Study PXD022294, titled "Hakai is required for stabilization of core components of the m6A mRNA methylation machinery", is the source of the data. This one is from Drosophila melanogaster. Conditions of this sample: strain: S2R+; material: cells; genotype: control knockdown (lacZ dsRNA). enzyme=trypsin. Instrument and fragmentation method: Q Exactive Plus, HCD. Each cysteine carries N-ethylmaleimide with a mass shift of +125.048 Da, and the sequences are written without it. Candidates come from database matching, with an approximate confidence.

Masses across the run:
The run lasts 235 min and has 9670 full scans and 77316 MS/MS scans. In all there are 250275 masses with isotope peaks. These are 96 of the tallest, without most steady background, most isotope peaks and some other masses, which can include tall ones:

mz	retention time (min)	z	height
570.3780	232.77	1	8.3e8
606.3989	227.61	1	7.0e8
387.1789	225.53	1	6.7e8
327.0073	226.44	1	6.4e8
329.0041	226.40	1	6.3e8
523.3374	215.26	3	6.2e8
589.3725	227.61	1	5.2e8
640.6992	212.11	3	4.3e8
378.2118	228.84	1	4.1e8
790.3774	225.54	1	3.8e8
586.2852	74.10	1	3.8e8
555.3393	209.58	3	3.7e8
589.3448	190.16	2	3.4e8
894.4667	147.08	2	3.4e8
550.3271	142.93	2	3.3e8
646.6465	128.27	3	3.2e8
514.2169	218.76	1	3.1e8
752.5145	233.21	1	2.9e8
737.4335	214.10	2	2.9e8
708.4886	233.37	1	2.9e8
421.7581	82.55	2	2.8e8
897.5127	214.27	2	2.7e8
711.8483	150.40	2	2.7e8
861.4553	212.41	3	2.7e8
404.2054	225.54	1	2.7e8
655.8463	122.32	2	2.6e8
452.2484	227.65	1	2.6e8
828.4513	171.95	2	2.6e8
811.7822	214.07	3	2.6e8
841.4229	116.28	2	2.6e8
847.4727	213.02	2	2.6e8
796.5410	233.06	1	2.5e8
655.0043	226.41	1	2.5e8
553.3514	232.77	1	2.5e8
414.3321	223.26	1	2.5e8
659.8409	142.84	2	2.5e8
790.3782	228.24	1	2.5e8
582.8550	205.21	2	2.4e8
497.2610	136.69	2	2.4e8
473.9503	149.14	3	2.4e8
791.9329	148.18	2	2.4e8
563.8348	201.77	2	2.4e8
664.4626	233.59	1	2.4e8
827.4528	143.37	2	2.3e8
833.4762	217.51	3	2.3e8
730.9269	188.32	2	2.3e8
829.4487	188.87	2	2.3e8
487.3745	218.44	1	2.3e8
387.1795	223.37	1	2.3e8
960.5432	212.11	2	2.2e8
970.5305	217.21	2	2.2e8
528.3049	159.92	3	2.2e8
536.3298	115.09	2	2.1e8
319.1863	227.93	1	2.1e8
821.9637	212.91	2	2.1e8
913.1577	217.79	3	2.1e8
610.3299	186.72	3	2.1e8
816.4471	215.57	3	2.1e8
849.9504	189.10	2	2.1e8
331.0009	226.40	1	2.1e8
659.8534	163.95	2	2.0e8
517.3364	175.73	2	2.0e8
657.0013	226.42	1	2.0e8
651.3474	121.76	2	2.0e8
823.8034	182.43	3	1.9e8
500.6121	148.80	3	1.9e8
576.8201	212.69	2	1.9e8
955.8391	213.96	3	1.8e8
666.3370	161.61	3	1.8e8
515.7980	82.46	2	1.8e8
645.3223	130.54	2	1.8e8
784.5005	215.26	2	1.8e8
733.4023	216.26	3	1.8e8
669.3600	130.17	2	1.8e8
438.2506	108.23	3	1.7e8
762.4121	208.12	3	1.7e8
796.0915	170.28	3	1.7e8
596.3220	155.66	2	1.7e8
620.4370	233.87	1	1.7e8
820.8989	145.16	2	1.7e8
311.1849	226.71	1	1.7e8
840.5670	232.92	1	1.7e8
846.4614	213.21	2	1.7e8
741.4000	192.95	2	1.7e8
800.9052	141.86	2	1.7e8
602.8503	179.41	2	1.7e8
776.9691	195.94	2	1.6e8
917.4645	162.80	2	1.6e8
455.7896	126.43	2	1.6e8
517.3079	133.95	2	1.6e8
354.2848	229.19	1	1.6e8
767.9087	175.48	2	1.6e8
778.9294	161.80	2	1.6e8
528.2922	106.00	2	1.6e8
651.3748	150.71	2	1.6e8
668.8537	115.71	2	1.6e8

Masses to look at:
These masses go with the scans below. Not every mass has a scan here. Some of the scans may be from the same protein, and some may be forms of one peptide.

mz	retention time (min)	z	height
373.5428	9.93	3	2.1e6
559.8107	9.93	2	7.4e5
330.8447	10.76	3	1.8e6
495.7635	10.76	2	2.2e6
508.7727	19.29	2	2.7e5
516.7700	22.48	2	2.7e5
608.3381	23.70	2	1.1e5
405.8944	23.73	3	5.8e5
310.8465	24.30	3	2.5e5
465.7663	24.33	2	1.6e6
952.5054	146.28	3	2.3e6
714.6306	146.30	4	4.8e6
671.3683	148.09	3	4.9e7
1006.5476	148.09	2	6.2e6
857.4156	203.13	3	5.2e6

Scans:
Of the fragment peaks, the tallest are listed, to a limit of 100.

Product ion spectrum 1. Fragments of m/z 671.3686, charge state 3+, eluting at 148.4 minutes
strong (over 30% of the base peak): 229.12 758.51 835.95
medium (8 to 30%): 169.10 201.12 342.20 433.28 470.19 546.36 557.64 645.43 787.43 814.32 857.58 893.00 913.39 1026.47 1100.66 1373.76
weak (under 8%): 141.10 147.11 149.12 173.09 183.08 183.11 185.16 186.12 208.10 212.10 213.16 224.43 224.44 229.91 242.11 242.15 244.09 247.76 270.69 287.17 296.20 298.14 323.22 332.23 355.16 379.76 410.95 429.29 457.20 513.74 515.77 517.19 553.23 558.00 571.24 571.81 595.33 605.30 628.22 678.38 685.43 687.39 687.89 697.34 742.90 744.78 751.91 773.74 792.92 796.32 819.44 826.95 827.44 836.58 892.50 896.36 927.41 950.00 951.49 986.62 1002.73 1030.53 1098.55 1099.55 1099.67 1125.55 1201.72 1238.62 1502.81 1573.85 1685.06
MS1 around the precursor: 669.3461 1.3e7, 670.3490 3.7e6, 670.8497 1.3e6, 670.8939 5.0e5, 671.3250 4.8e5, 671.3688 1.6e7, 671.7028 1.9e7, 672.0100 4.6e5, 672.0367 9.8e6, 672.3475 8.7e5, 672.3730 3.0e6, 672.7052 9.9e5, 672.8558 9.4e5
Match: IDLPAEGDTNEVIVITGKK
Match confidence: almost certain
Alternative assignments: none in contention
Source protein: Dodeca-satellite-binding protein 1, isoform A (Dp1, Q7KN75)
Interpreted peaks: 147.11 is y1+, 332.23 is y3+, 433.28 is y4+, 546.36 is y5+, 645.43 is y6+, 323.22 is y6++, 758.51 is y7+, 379.76 is y7++, 857.58 is y8+, 429.29 is y8++, 986.62 is y9+, 1100.66 is y10+, 1201.72 is y11+, 1373.76 is y13+, 687.39 is y13++, 1502.81 is y14+, 751.91 is y14++, 1573.85 is y15+, 787.43 is y15++, 835.95 is y16++, 557.64 is y16+++, 892.50 is y17++, 595.33 is y17+++, 950.00 is y18++, 229.12 is b2+, 342.20 is b3+, 1026.47 is b10+, 678.38 is y13-H2O++, 742.90 is y14-H2O++, 826.95 is y16-H2O++, 827.44 is y16-NH3++, 201.12 is a2+, 141.10 is int PA-CO, 169.10 is int PA, 185.16 is int VI-CO, 186.12 is int GK, 213.16 is int VI, 244.09 is int NE, 287.17 is int TGK, 298.14 is int PAE, 355.16 is int PAEG, 470.19 is int PAEGD, 571.24 is int PAEGDT, 687.89 is y13++ 13C, 893.00 is y17++ 13C

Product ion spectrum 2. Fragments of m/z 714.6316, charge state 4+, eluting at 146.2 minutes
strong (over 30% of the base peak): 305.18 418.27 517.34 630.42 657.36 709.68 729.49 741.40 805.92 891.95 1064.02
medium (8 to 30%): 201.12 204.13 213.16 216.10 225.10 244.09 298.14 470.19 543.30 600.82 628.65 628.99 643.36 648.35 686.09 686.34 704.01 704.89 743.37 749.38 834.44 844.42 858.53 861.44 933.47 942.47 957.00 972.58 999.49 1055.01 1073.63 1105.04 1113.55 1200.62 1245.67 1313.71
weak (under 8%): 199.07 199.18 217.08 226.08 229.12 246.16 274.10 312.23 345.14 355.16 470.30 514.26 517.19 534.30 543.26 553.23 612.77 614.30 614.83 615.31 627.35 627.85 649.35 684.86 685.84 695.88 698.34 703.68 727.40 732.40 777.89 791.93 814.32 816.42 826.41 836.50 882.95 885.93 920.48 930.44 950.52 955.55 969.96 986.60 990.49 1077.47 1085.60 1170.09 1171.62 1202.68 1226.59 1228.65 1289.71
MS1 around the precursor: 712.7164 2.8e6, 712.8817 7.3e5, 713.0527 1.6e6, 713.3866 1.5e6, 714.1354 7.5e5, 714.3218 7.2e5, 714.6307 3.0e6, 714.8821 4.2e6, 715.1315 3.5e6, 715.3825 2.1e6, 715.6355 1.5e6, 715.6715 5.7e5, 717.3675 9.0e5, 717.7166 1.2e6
Match: IRDETQTKIDLPAEGDTNEVIVITGK
Match confidence: almost certain
Alternative assignments: none in contention
Source protein: Dodeca-satellite-binding protein 1, isoform A (Dp1, Q7KN75)
Interpreted peaks: 204.13 is y2+, 305.18 is y3+, 418.27 is y4+, 517.34 is y5+, 630.42 is y6+, 729.49 is y7+, 858.53 is y8+, 972.58 is y9+, 1073.63 is y10+, 1245.67 is y12+, 1171.62 is y22++, 514.26 is b4+, 615.31 is b5+, 743.37 is b6+, 844.42 is b7+, 1085.60 is b9+, 543.30 is b9++, 1200.62 is b10+, 600.82 is b10++, 1313.71 is b11+, 657.36 is b11++, 741.40 is b13++, 805.92 is b14++, 834.44 is b15++, 891.95 is b16++, 942.47 is b17++, 628.65 is b17+++, 999.49 is b18++, 1064.02 is b19++, 709.68 is b19+++, 1113.55 is b20++, 1170.09 is b21++, 201.12 is y4-NH3++, 955.55 is y9-NH3+, 1228.65 is y12-NH3+, 614.83 is y12-NH3++, 826.41 is b7-H2O+, 534.30 is b9-H2O++, 648.35 is b11-H2O++, 732.40 is b13-H2O++, 882.95 is b16-H2O++, 933.47 is b17-H2O++, 990.49 is b18-H2O++, 1055.01 is b19-H2O++, 1105.04 is b20-NH3++, 816.42 is a7+, 199.07 is int DT-H2O, 213.16 is int VI, 216.10 is int TN, 217.08 is int DT, 226.08 is int NE-H2O, 229.12 is int ID, 244.09 is int NE, 274.10 is int GDT, 298.14 is int PAE, 312.23 is int VIV, 345.14 is int TNE, 355.16 is int PAEG, 470.19 is int PAEGD, 470.30 is int KIDL, 628.99 is b17+++ 13C

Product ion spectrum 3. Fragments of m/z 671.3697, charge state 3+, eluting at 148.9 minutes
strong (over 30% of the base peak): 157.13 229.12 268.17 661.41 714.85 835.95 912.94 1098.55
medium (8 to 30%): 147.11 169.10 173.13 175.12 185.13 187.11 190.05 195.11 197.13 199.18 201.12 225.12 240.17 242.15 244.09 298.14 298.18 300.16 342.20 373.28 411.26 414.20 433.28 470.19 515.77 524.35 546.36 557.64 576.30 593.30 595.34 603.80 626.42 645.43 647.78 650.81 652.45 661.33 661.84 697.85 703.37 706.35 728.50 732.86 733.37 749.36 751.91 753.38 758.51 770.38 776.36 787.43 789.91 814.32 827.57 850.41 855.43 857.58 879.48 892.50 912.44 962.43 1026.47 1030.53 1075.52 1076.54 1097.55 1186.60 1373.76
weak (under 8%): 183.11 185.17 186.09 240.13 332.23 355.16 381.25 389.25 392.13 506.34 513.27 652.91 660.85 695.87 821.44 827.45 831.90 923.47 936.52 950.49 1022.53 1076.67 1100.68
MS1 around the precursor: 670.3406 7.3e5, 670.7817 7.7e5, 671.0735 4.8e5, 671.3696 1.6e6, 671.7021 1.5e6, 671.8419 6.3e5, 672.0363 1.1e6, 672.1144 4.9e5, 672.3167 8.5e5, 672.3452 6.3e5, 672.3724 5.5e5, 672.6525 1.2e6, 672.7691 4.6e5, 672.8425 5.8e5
The same precursor as scan 1 and at about the same time. The peaks in common include that scan's y10+, y13+, y14++, y15++, y16++, y16+++, y17++ and y17+++.
Match: IDLPAEGDTNEVIVITGKK
Match confidence: almost certain
Alternative assignments: none in contention
Source protein: Dodeca-satellite-binding protein 1, isoform A (Dp1, Q7KN75)
Interpreted peaks: 147.11 is y1+, 332.23 is y3+, 433.28 is y4+, 546.36 is y5+, 645.43 is y6+, 758.51 is y7+, 857.58 is y8+, 1100.68 is y10+, 1373.76 is y13+, 751.91 is y14++, 787.43 is y15++, 835.95 is y16++, 557.64 is y16+++, 892.50 is y17++, 595.34 is y17+++, 229.12 is b2+, 342.20 is b3+, 912.44 is b9+, 1026.47 is b10+, 201.12 is a2+, 298.14 is int PAE, 355.16 is int PAEG, 470.19 is int PAEGD

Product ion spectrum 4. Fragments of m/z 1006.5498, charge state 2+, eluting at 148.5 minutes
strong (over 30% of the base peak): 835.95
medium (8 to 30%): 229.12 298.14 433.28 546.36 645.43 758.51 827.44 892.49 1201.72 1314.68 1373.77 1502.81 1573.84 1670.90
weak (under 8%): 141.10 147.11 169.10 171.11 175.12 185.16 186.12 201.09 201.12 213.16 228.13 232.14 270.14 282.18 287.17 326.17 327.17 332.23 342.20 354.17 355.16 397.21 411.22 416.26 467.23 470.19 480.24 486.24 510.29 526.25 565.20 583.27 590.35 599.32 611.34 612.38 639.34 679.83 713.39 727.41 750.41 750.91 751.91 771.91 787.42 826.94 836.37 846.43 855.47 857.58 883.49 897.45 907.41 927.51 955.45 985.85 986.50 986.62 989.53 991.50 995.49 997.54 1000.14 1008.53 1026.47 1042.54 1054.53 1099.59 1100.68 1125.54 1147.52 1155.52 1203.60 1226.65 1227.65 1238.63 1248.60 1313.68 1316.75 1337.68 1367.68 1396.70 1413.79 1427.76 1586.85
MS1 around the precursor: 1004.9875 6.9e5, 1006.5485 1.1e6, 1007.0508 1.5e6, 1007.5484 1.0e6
The same neutral mass as scan 1, at another charge and at about the same time. The peaks in common include scan 1's y11+, y13+, y14+, y14++, y15+, y15++, y16++ and y17++.
Match: IDLPAEGDTNEVIVITGKK
Match confidence: almost certain
Alternative assignments: none in contention
Source protein: Dodeca-satellite-binding protein 1, isoform A (Dp1, Q7KN75)
Interpreted peaks: 147.11 is y1+, 332.23 is y3+, 433.28 is y4+, 546.36 is y5+, 645.43 is y6+, 758.51 is y7+, 857.58 is y8+, 986.62 is y9+, 1100.68 is y10+, 1201.72 is y11+, 1316.75 is y12+, 1373.77 is y13+, 1502.81 is y14+, 751.91 is y14++, 1573.84 is y15+, 787.42 is y15++, 1670.90 is y16+, 835.95 is y16++, 892.49 is y17++, 229.12 is b2+, 342.20 is b3+, 510.29 is b5+, 639.34 is b6+, 1026.47 is b10+, 1155.52 is b11+, 1367.68 is b13+, 826.94 is y16-H2O++, 827.44 is y16-NH3++, 883.49 is y17-H2O++, 201.12 is a2+, 611.34 is a6+, 997.54 is precursor-H2O++, 141.10 is int PA-CO, 169.10 is int PA, 185.16 is int VI-CO, 186.12 is int GK, 201.09 is int AE, 213.16 is int VI, 282.18 is int LPA, 287.17 is int TGK, 298.14 is int PAE, 326.17 is int DLP, 355.16 is int PAEG, 397.21 is int DLPA, 411.22 is int LPAE, 470.19 is int PAEGD

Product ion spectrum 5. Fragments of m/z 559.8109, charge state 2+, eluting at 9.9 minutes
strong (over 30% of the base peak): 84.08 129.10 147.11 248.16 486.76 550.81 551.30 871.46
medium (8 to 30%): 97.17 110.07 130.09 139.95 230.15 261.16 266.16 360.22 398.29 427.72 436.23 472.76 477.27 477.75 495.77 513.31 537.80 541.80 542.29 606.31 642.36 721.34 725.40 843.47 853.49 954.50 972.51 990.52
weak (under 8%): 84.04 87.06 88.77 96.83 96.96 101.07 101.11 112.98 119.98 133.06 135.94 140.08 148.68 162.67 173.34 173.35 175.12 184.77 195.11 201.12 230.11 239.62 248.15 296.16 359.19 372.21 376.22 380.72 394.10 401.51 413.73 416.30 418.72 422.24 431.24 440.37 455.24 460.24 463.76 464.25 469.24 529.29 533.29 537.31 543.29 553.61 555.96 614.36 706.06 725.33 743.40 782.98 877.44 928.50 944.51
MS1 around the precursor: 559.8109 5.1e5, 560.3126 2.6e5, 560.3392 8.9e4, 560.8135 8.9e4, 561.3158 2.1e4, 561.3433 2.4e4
Match: KIRDETQTK
Match confidence: almost certain
Alternative assignments: none in contention
Source protein: Dodeca-satellite-binding protein 1, isoform A (Dp1, Q7KN75)
Interpreted peaks: 147.11 is y1+, 248.16 is y2+, 376.22 is y3+, 477.27 is y4+, 606.31 is y5+, 721.34 is y6+, 877.44 is y7+, 990.52 is y8+, 495.77 is y8++, 398.29 is b3+, 513.31 is b4+, 642.36 is b5+, 743.40 is b6+, 372.21 is b6++, 871.46 is b7+, 436.23 is b7++, 972.51 is b8+, 486.76 is b8++, 129.10 is y1-H2O+, 130.09 is y1-NH3+, 230.15 is y2-H2O+, 359.19 is y3-NH3+, 460.24 is y4-NH3+, 725.40 is b6-H2O+, 427.72 is b7-NH3++, 954.50 is b8-H2O+, 477.75 is b8-H2O++, 101.11 is a1+, 614.36 is a5+, 843.47 is a7+, 944.51 is a8+, 550.81 is precursor-H2O++, 551.30 is precursor-NH3++, 230.11 is int TQ, 84.04 is E-H2O immonium, 84.08 is K-NH3 immonium, 101.07 is Q immonium

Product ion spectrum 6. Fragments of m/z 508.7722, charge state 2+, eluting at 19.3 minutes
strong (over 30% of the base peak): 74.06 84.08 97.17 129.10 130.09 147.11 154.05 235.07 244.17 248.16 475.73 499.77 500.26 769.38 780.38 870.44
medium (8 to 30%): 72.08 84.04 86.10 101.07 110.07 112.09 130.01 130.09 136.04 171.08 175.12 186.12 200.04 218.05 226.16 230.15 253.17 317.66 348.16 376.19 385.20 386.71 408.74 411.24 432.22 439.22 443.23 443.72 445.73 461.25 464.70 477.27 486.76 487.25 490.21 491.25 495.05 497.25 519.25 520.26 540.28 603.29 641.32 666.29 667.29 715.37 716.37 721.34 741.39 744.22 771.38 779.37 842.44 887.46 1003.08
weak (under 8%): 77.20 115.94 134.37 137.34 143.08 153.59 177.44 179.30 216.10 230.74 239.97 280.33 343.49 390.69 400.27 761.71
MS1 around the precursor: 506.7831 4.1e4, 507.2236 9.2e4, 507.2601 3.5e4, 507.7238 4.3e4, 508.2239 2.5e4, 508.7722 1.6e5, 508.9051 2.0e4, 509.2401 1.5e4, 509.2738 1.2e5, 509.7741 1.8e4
Relative to scan 5, the neutral mass is about 102.08 Da lighter. The peaks in common include scan 5's y1+, y2+, y4+ and y6+. Shifted by that mass, divided by the ion's charge: that scan's b4+ to 411.24 (b3+ here), b5+ to 540.28 (b4+ here), b6+ to 641.32 (b5+ here), b7+ to 769.38 (b6+ here), b7++ to 385.20 (b6++ here).
Match: [Delta:H(2)C(2)]-IRDETQTK
Match confidence: highly likely
Alternative assignments: none in contention
Source protein: Dodeca-satellite-binding protein 1, isoform A (Dp1, Q7KN75)
Interpreted peaks: 147.11 is y1+, 248.16 is y2+, 477.27 is y4+, 721.34 is y6+, 439.22 is y7++, 411.24 is b3+, 540.28 is b4+, 641.32 is b5+, 769.38 is b6+, 385.20 is b6++, 870.44 is b7+, 129.10 is y1-H2O+, 130.09 is y1-NH3+, 230.15 is y2-H2O+, 376.19 is b6-H2O++, 741.39 is a6+, 842.44 is a7+, 499.77 is precursor-H2O++, 500.26 is precursor-NH3++, 74.06 is T immonium, 84.04 is E-H2O immonium, 84.08 is K-NH3 immonium, 86.10 is L/I immonium, 101.07 is Q immonium, 112.09 is R-NH3 immonium

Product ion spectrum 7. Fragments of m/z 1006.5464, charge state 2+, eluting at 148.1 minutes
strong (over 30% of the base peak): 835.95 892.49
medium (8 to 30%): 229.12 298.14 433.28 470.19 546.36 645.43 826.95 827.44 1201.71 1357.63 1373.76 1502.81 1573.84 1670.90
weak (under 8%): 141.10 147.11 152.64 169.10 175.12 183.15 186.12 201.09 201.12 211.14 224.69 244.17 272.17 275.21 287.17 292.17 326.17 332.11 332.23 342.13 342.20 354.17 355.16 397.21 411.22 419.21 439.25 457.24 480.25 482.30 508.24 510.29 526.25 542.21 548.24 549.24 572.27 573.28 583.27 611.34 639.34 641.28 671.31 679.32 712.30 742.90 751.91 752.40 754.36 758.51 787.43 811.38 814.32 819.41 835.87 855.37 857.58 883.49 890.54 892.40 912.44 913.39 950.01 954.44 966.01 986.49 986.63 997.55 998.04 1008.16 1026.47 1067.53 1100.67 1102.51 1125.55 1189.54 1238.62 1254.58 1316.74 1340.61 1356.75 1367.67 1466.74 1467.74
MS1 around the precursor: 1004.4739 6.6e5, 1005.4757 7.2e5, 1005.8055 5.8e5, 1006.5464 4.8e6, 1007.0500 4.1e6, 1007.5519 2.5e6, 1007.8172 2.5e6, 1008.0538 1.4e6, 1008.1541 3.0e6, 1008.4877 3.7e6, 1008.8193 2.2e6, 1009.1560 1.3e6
Same neutral mass as scan 1, at another charge and at about the same time. The peaks in common include scan 1's y13+, y14+, y14++, y15+, y15++, y16++, y17++ and y18++.
Match: IDLPAEGDTNEVIVITGKK
Match confidence: almost certain
Alternative assignments: none in contention
Source protein: Dodeca-satellite-binding protein 1, isoform A (Dp1, Q7KN75)
Interpreted peaks: 147.11 is y1+, 275.21 is y2+, 332.23 is y3+, 433.28 is y4+, 546.36 is y5+, 645.43 is y6+, 758.51 is y7+, 857.58 is y8+, 986.63 is y9+, 1100.67 is y10+, 1201.71 is y11+, 1316.74 is y12+, 1373.76 is y13+, 1502.81 is y14+, 751.91 is y14++, 1573.84 is y15+, 787.43 is y15++, 1670.90 is y16+, 835.95 is y16++, 892.49 is y17++, 950.01 is y18++, 229.12 is b2+, 342.20 is b3+, 439.25 is b4+, 510.29 is b5+, 639.34 is b6+, 811.38 is b8+, 912.44 is b9+, 1026.47 is b10+, 1254.58 is b12+, 1367.67 is b13+, 1466.74 is b14+, 1356.75 is y13-NH3+, 742.90 is y14-H2O++, 826.95 is y16-H2O++, 827.44 is y16-NH3++, 883.49 is y17-H2O++, 201.12 is a2+, 482.30 is a5+, 611.34 is a6+, 997.55 is precursor-H2O++, 998.04 is precursor-NH3++, 141.10 is int PA-CO, 169.10 is int PA, 183.15 is int LP-CO, 186.12 is int GK, 201.09 is int AE, 211.14 is int LP, 287.17 is int TGK, 298.14 is int PAE, 326.17 is int DLP, 355.16 is int PAEG, 397.21 is int DLPA, 411.22 is int LPAE, 470.19 is int PAEGD, 1467.74 is b14+ 13C

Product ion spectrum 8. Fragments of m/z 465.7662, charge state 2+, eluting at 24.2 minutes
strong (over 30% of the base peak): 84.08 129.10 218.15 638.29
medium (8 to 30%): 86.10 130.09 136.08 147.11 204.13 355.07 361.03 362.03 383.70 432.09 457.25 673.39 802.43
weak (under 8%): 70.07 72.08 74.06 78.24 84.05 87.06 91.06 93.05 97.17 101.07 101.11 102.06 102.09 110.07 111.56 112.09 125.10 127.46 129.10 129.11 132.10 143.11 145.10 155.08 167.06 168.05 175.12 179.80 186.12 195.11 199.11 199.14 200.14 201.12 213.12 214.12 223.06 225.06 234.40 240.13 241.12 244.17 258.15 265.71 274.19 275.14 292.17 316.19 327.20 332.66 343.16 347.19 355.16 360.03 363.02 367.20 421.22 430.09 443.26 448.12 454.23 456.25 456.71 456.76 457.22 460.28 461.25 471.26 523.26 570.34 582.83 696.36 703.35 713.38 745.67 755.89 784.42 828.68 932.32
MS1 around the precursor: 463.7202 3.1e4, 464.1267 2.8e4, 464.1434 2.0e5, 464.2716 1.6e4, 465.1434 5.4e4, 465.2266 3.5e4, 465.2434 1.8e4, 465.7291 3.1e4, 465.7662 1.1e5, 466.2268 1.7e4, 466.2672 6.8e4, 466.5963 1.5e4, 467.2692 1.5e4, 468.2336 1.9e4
Match: KENVLEAK
Match confidence: almost certain
Alternative assignments: none in contention
Source protein: Dodeca-satellite-binding protein 1, isoform A (Dp1, Q7KN75)
Interpreted peaks: 147.11 is y1+, 218.15 is y2+, 347.19 is y3+, 460.28 is y4+, 673.39 is y6+, 802.43 is y7+, 258.15 is b2+, 471.26 is b4+, 713.38 is b6+, 784.42 is b7+, 129.10 is y1-H2O+, 130.09 is y1-NH3+, 200.14 is y2-H2O+, 201.12 is y2-NH3+, 240.13 is b2-H2O+, 241.12 is b2-NH3+, 355.16 is b3-NH3+, 454.23 is b4-NH3+, 696.36 is b6-NH3+, 101.11 is a1+, 443.26 is a4+, 456.76 is precursor-H2O++, 457.25 is precursor-NH3++, 327.20 is int NVL, 343.16 is int ENV, 456.25 is int ENVL, 72.08 is V immonium, 84.05 is E-H2O immonium, 84.08 is K-NH3 immonium, 86.10 is L/I immonium, 87.06 is N immonium, 102.06 is E immonium

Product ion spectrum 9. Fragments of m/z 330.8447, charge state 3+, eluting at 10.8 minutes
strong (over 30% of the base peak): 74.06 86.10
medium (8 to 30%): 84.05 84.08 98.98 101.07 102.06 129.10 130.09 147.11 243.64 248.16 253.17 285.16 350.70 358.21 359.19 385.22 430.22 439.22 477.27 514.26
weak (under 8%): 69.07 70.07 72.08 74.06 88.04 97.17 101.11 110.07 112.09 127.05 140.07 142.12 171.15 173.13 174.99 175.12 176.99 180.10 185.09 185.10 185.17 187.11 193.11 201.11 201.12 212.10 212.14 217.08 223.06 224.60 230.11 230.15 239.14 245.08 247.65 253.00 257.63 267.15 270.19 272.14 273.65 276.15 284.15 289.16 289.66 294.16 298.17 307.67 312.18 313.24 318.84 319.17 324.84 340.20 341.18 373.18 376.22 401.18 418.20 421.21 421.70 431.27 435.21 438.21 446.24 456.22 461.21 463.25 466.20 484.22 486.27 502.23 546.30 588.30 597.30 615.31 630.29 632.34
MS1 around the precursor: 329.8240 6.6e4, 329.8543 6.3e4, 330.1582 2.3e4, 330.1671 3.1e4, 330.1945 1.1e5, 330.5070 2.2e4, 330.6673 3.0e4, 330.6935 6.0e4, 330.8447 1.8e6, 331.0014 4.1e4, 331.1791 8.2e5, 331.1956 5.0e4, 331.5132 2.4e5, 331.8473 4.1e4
Relative to scan 6, this peptide measures about 26.02 Da lighter. Recurring here: scan 6's y1+, y2+, y4+ and y7++. Shifted by that mass: scan 6's b3+ to 385.22, b4+ to 514.26, b5+ to 615.31.
Match: IRDETQTK
Match confidence: almost certain
Alternative assignments: none in contention
Source protein: Dodeca-satellite-binding protein 1, isoform A (Dp1, Q7KN75)
Interpreted peaks: 147.11 is y1+, 74.06 is y1++, 248.16 is y2+, 376.22 is y3+, 477.27 is y4+, 239.14 is y4++, 439.22 is y7++, 270.19 is b2+, 385.22 is b3+, 193.11 is b3++, 514.26 is b4+, 257.63 is b4++, 615.31 is b5+, 129.10 is y1-H2O+, 130.09 is y1-NH3+, 230.15 is y2-H2O+, 358.21 is y3-H2O+, 359.19 is y3-NH3+, 180.10 is y3-NH3++, 588.30 is y5-H2O+, 430.22 is y7-H2O++, 253.17 is b2-NH3+, 597.30 is b5-H2O+, 486.27 is a4+, 324.84 is precursor-H2O+++, 212.10 is int TQ-H2O, 217.08 is int DE-CO, 230.11 is int TQ, 245.08 is int DE, 272.14 is int RD, 401.18 is int RDE, 502.23 is int RDET, 84.05 is E-H2O immonium, 84.08 is K-NH3 immonium, 86.10 is L/I immonium, 88.04 is D immonium, 101.07 is Q immonium, 101.11 is K immonium, 102.06 is E immonium, 112.09 is R-NH3 immonium

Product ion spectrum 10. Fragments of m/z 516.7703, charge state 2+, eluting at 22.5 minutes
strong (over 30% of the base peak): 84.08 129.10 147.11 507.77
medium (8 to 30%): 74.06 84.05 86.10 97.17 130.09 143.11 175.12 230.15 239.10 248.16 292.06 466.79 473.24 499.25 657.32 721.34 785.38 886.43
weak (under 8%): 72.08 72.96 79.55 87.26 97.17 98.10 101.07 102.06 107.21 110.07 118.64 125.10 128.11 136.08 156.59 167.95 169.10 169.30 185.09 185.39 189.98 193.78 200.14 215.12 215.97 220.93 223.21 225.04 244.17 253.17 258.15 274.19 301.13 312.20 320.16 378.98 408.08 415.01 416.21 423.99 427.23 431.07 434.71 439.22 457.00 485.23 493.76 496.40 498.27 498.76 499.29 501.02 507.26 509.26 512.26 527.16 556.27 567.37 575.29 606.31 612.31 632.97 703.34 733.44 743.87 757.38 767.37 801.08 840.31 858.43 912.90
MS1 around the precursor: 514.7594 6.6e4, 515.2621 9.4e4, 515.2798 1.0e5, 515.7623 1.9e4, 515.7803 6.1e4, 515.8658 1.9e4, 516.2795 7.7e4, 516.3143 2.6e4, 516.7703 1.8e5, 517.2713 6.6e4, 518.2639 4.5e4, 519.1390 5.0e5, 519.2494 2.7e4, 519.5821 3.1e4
Relative to scan 9, this peptide measures about 42.01 Da heavier. Shared peaks include that scan's y1+, y2+ and y7++. Moved by the same mass: scan 9's b2+ to 312.20, b3+ to 427.23, b4+ to 556.27, b5+ to 657.32.
Match: [Acetyl]-IRDETQTK
Match confidence: more likely than not
Alternative assignments: none in contention
Source protein: Dodeca-satellite-binding protein 1, isoform A (Dp1, Q7KN75), if the peptide is right
Interpreted peaks: 147.11 is y1+, 248.16 is y2+, 606.31 is y5+, 721.34 is y6+, 439.22 is y7++, 312.20 is b2+, 427.23 is b3+, 556.27 is b4+, 657.32 is b5+, 785.38 is b6+, 886.43 is b7+, 129.10 is y1-H2O+, 130.09 is y1-NH3+, 230.15 is y2-H2O+, 320.16 is b5-H2O++, 767.37 is b6-H2O+, 434.71 is b7-H2O++, 128.11 is a1+, 757.38 is a6+, 858.43 is a7+, 507.77 is precursor-H2O++, 74.06 is T immonium, 84.05 is E-H2O immonium, 84.08 is K-NH3 immonium, 86.10 is L/I immonium, 101.07 is Q immonium, 102.06 is E immonium

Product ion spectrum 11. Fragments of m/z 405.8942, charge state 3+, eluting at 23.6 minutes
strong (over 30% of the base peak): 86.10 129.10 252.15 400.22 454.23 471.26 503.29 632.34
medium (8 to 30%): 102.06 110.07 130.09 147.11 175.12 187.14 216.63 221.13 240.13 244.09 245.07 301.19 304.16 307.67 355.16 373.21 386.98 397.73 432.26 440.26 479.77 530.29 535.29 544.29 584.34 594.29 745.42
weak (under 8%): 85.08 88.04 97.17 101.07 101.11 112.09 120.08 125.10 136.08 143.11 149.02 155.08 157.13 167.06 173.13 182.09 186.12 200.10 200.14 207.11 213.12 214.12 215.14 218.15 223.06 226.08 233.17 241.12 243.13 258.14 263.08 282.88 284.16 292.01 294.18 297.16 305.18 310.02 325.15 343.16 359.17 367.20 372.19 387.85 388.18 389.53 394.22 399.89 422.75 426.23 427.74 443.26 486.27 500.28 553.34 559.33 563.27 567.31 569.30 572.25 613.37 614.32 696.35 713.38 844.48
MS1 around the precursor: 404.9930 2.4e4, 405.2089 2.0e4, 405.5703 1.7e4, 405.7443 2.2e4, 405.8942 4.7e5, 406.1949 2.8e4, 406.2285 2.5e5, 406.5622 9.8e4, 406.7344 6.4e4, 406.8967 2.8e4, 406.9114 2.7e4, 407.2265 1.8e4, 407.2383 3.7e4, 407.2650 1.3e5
Compared with scan 8, the neutral mass is about 285.14 Da heavier. Shared peaks include scan 8's b2+, b4+ and b6+. Shifted by that mass: that scan's y1+ to 432.26 (y3+ here), y2+ to 503.29 (y4+ here), y3+ to 632.34 (y5+ here), y4+ to 745.42 (y6+ here).
Match: KENVLEAKER
Match confidence: almost certain
Alternative assignments: none in contention
Source protein: Dodeca-satellite-binding protein 1, isoform A (Dp1, Q7KN75)
Interpreted peaks: 175.12 is y1+, 304.16 is y2+, 432.26 is y3+, 216.63 is y3++, 503.29 is y4+, 252.15 is y4++, 632.34 is y5+, 745.42 is y6+, 373.21 is y6++, 844.48 is y7+, 422.75 is y7++, 479.77 is y8++, 544.29 is y9++, 258.14 is b2+, 372.19 is b3+, 471.26 is b4+, 584.34 is b5+, 713.38 is b6+, 486.27 is y4-NH3+, 614.32 is y5-H2O+, 307.67 is y5-H2O++, 535.29 is y9-H2O++, 240.13 is b2-H2O+, 241.12 is b2-NH3+, 355.16 is b3-NH3+, 454.23 is b4-NH3+, 567.31 is b5-NH3+, 284.16 is b5-NH3++, 696.35 is b6-NH3+, 101.11 is a1+, 443.26 is a4+, 399.89 is precursor-H2O+++, 400.22 is precursor-NH3+++, 186.12 is int NV-CO, 200.14 is int AK, 214.12 is int NV, 215.14 is int LE-CO, 226.08 is int EN-H2O, 243.13 is int LE, 244.09 is int EN, 325.15 is int ENV-H2O, 343.16 is int ENV, 86.10 is L/I immonium, 102.06 is E immonium, 112.09 is R-NH3 immonium

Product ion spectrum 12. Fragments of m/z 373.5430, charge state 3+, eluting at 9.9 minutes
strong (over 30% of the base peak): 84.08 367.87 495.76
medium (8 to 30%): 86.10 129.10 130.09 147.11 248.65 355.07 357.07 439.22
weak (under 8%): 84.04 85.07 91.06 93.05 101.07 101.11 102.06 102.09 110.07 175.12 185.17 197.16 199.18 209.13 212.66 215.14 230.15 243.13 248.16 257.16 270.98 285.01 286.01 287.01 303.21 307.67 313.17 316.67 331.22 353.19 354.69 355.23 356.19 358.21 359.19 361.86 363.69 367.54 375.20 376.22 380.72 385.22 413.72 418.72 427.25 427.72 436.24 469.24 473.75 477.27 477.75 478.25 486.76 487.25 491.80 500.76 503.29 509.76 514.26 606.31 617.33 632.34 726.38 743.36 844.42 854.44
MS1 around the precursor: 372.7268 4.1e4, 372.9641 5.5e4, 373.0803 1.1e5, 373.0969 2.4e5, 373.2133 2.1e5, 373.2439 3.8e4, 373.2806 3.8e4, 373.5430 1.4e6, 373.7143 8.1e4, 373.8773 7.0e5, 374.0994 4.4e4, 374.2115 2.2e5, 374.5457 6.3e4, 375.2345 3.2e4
The same neutral mass as scan 5, in a different charge state and at about the same time. The peaks in common include scan 5's b7++, b8++, y1+, y2+, y3+, y4+, y5+ and y8++.
Match: KIRDETQTK
Match confidence: almost certain
Alternative assignments: none in contention
Source protein: Dodeca-satellite-binding protein 1, isoform A (Dp1, Q7KN75)
Interpreted peaks: 147.11 is y1+, 248.16 is y2+, 376.22 is y3+, 477.27 is y4+, 606.31 is y5+, 439.22 is y7++, 495.76 is y8++, 257.16 is b4++, 436.24 is b7++, 486.76 is b8++, 129.10 is y1-H2O+, 130.09 is y1-NH3+, 230.15 is y2-H2O+, 358.21 is y3-H2O+, 359.19 is y3-NH3+, 487.25 is y8-NH3++, 248.65 is b4-NH3++, 313.17 is b5-NH3++, 726.38 is b6-NH3+, 363.69 is b6-NH3++, 854.44 is b7-NH3+, 427.72 is b7-NH3++, 477.75 is b8-H2O++, 478.25 is b8-NH3++, 101.11 is a1+, 367.54 is precursor-H2O+++, 367.87 is precursor-NH3+++, 385.22 is int IRD, 514.26 is int IRDE, 84.04 is E-H2O immonium, 84.08 is K-NH3 immonium, 86.10 is L/I immonium, 101.07 is Q immonium, 102.06 is E immonium

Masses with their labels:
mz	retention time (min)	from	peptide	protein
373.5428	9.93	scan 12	KIRDETQTK	Dp1
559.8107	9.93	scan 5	KIRDETQTK	Dp1
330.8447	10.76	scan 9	IRDETQTK	Dp1
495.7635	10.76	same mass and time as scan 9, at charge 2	IRDETQTK	Dp1
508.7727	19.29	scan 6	[Delta:H(2)C(2)]-IRDETQTK	Dp1
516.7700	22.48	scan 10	[Acetyl]-IRDETQTK (uncertain)	Dp1, if the peptide is right
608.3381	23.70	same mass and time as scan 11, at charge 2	KENVLEAKER	Dp1
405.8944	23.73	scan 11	KENVLEAKER	Dp1
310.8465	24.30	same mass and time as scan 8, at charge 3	KENVLEAK	Dp1
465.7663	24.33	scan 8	KENVLEAK	Dp1
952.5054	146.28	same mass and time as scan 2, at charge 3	IRDETQTKIDLPAEGDTNEVIVITGK	Dp1
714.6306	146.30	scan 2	IRDETQTKIDLPAEGDTNEVIVITGK	Dp1
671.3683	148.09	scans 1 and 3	IDLPAEGDTNEVIVITGKK	Dp1
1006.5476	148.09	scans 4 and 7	IDLPAEGDTNEVIVITGKK	Dp1
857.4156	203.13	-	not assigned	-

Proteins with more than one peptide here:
- Scans 1, 2, 3, 4, 5, 6, 7, 8, 9, 11 and 12: 6 peptides of Dodeca-satellite-binding protein 1, isoform A (Dp1, Q7KN75). These scans cover residues 621-657 of its 1301 residues. Scan 10 may belong here too.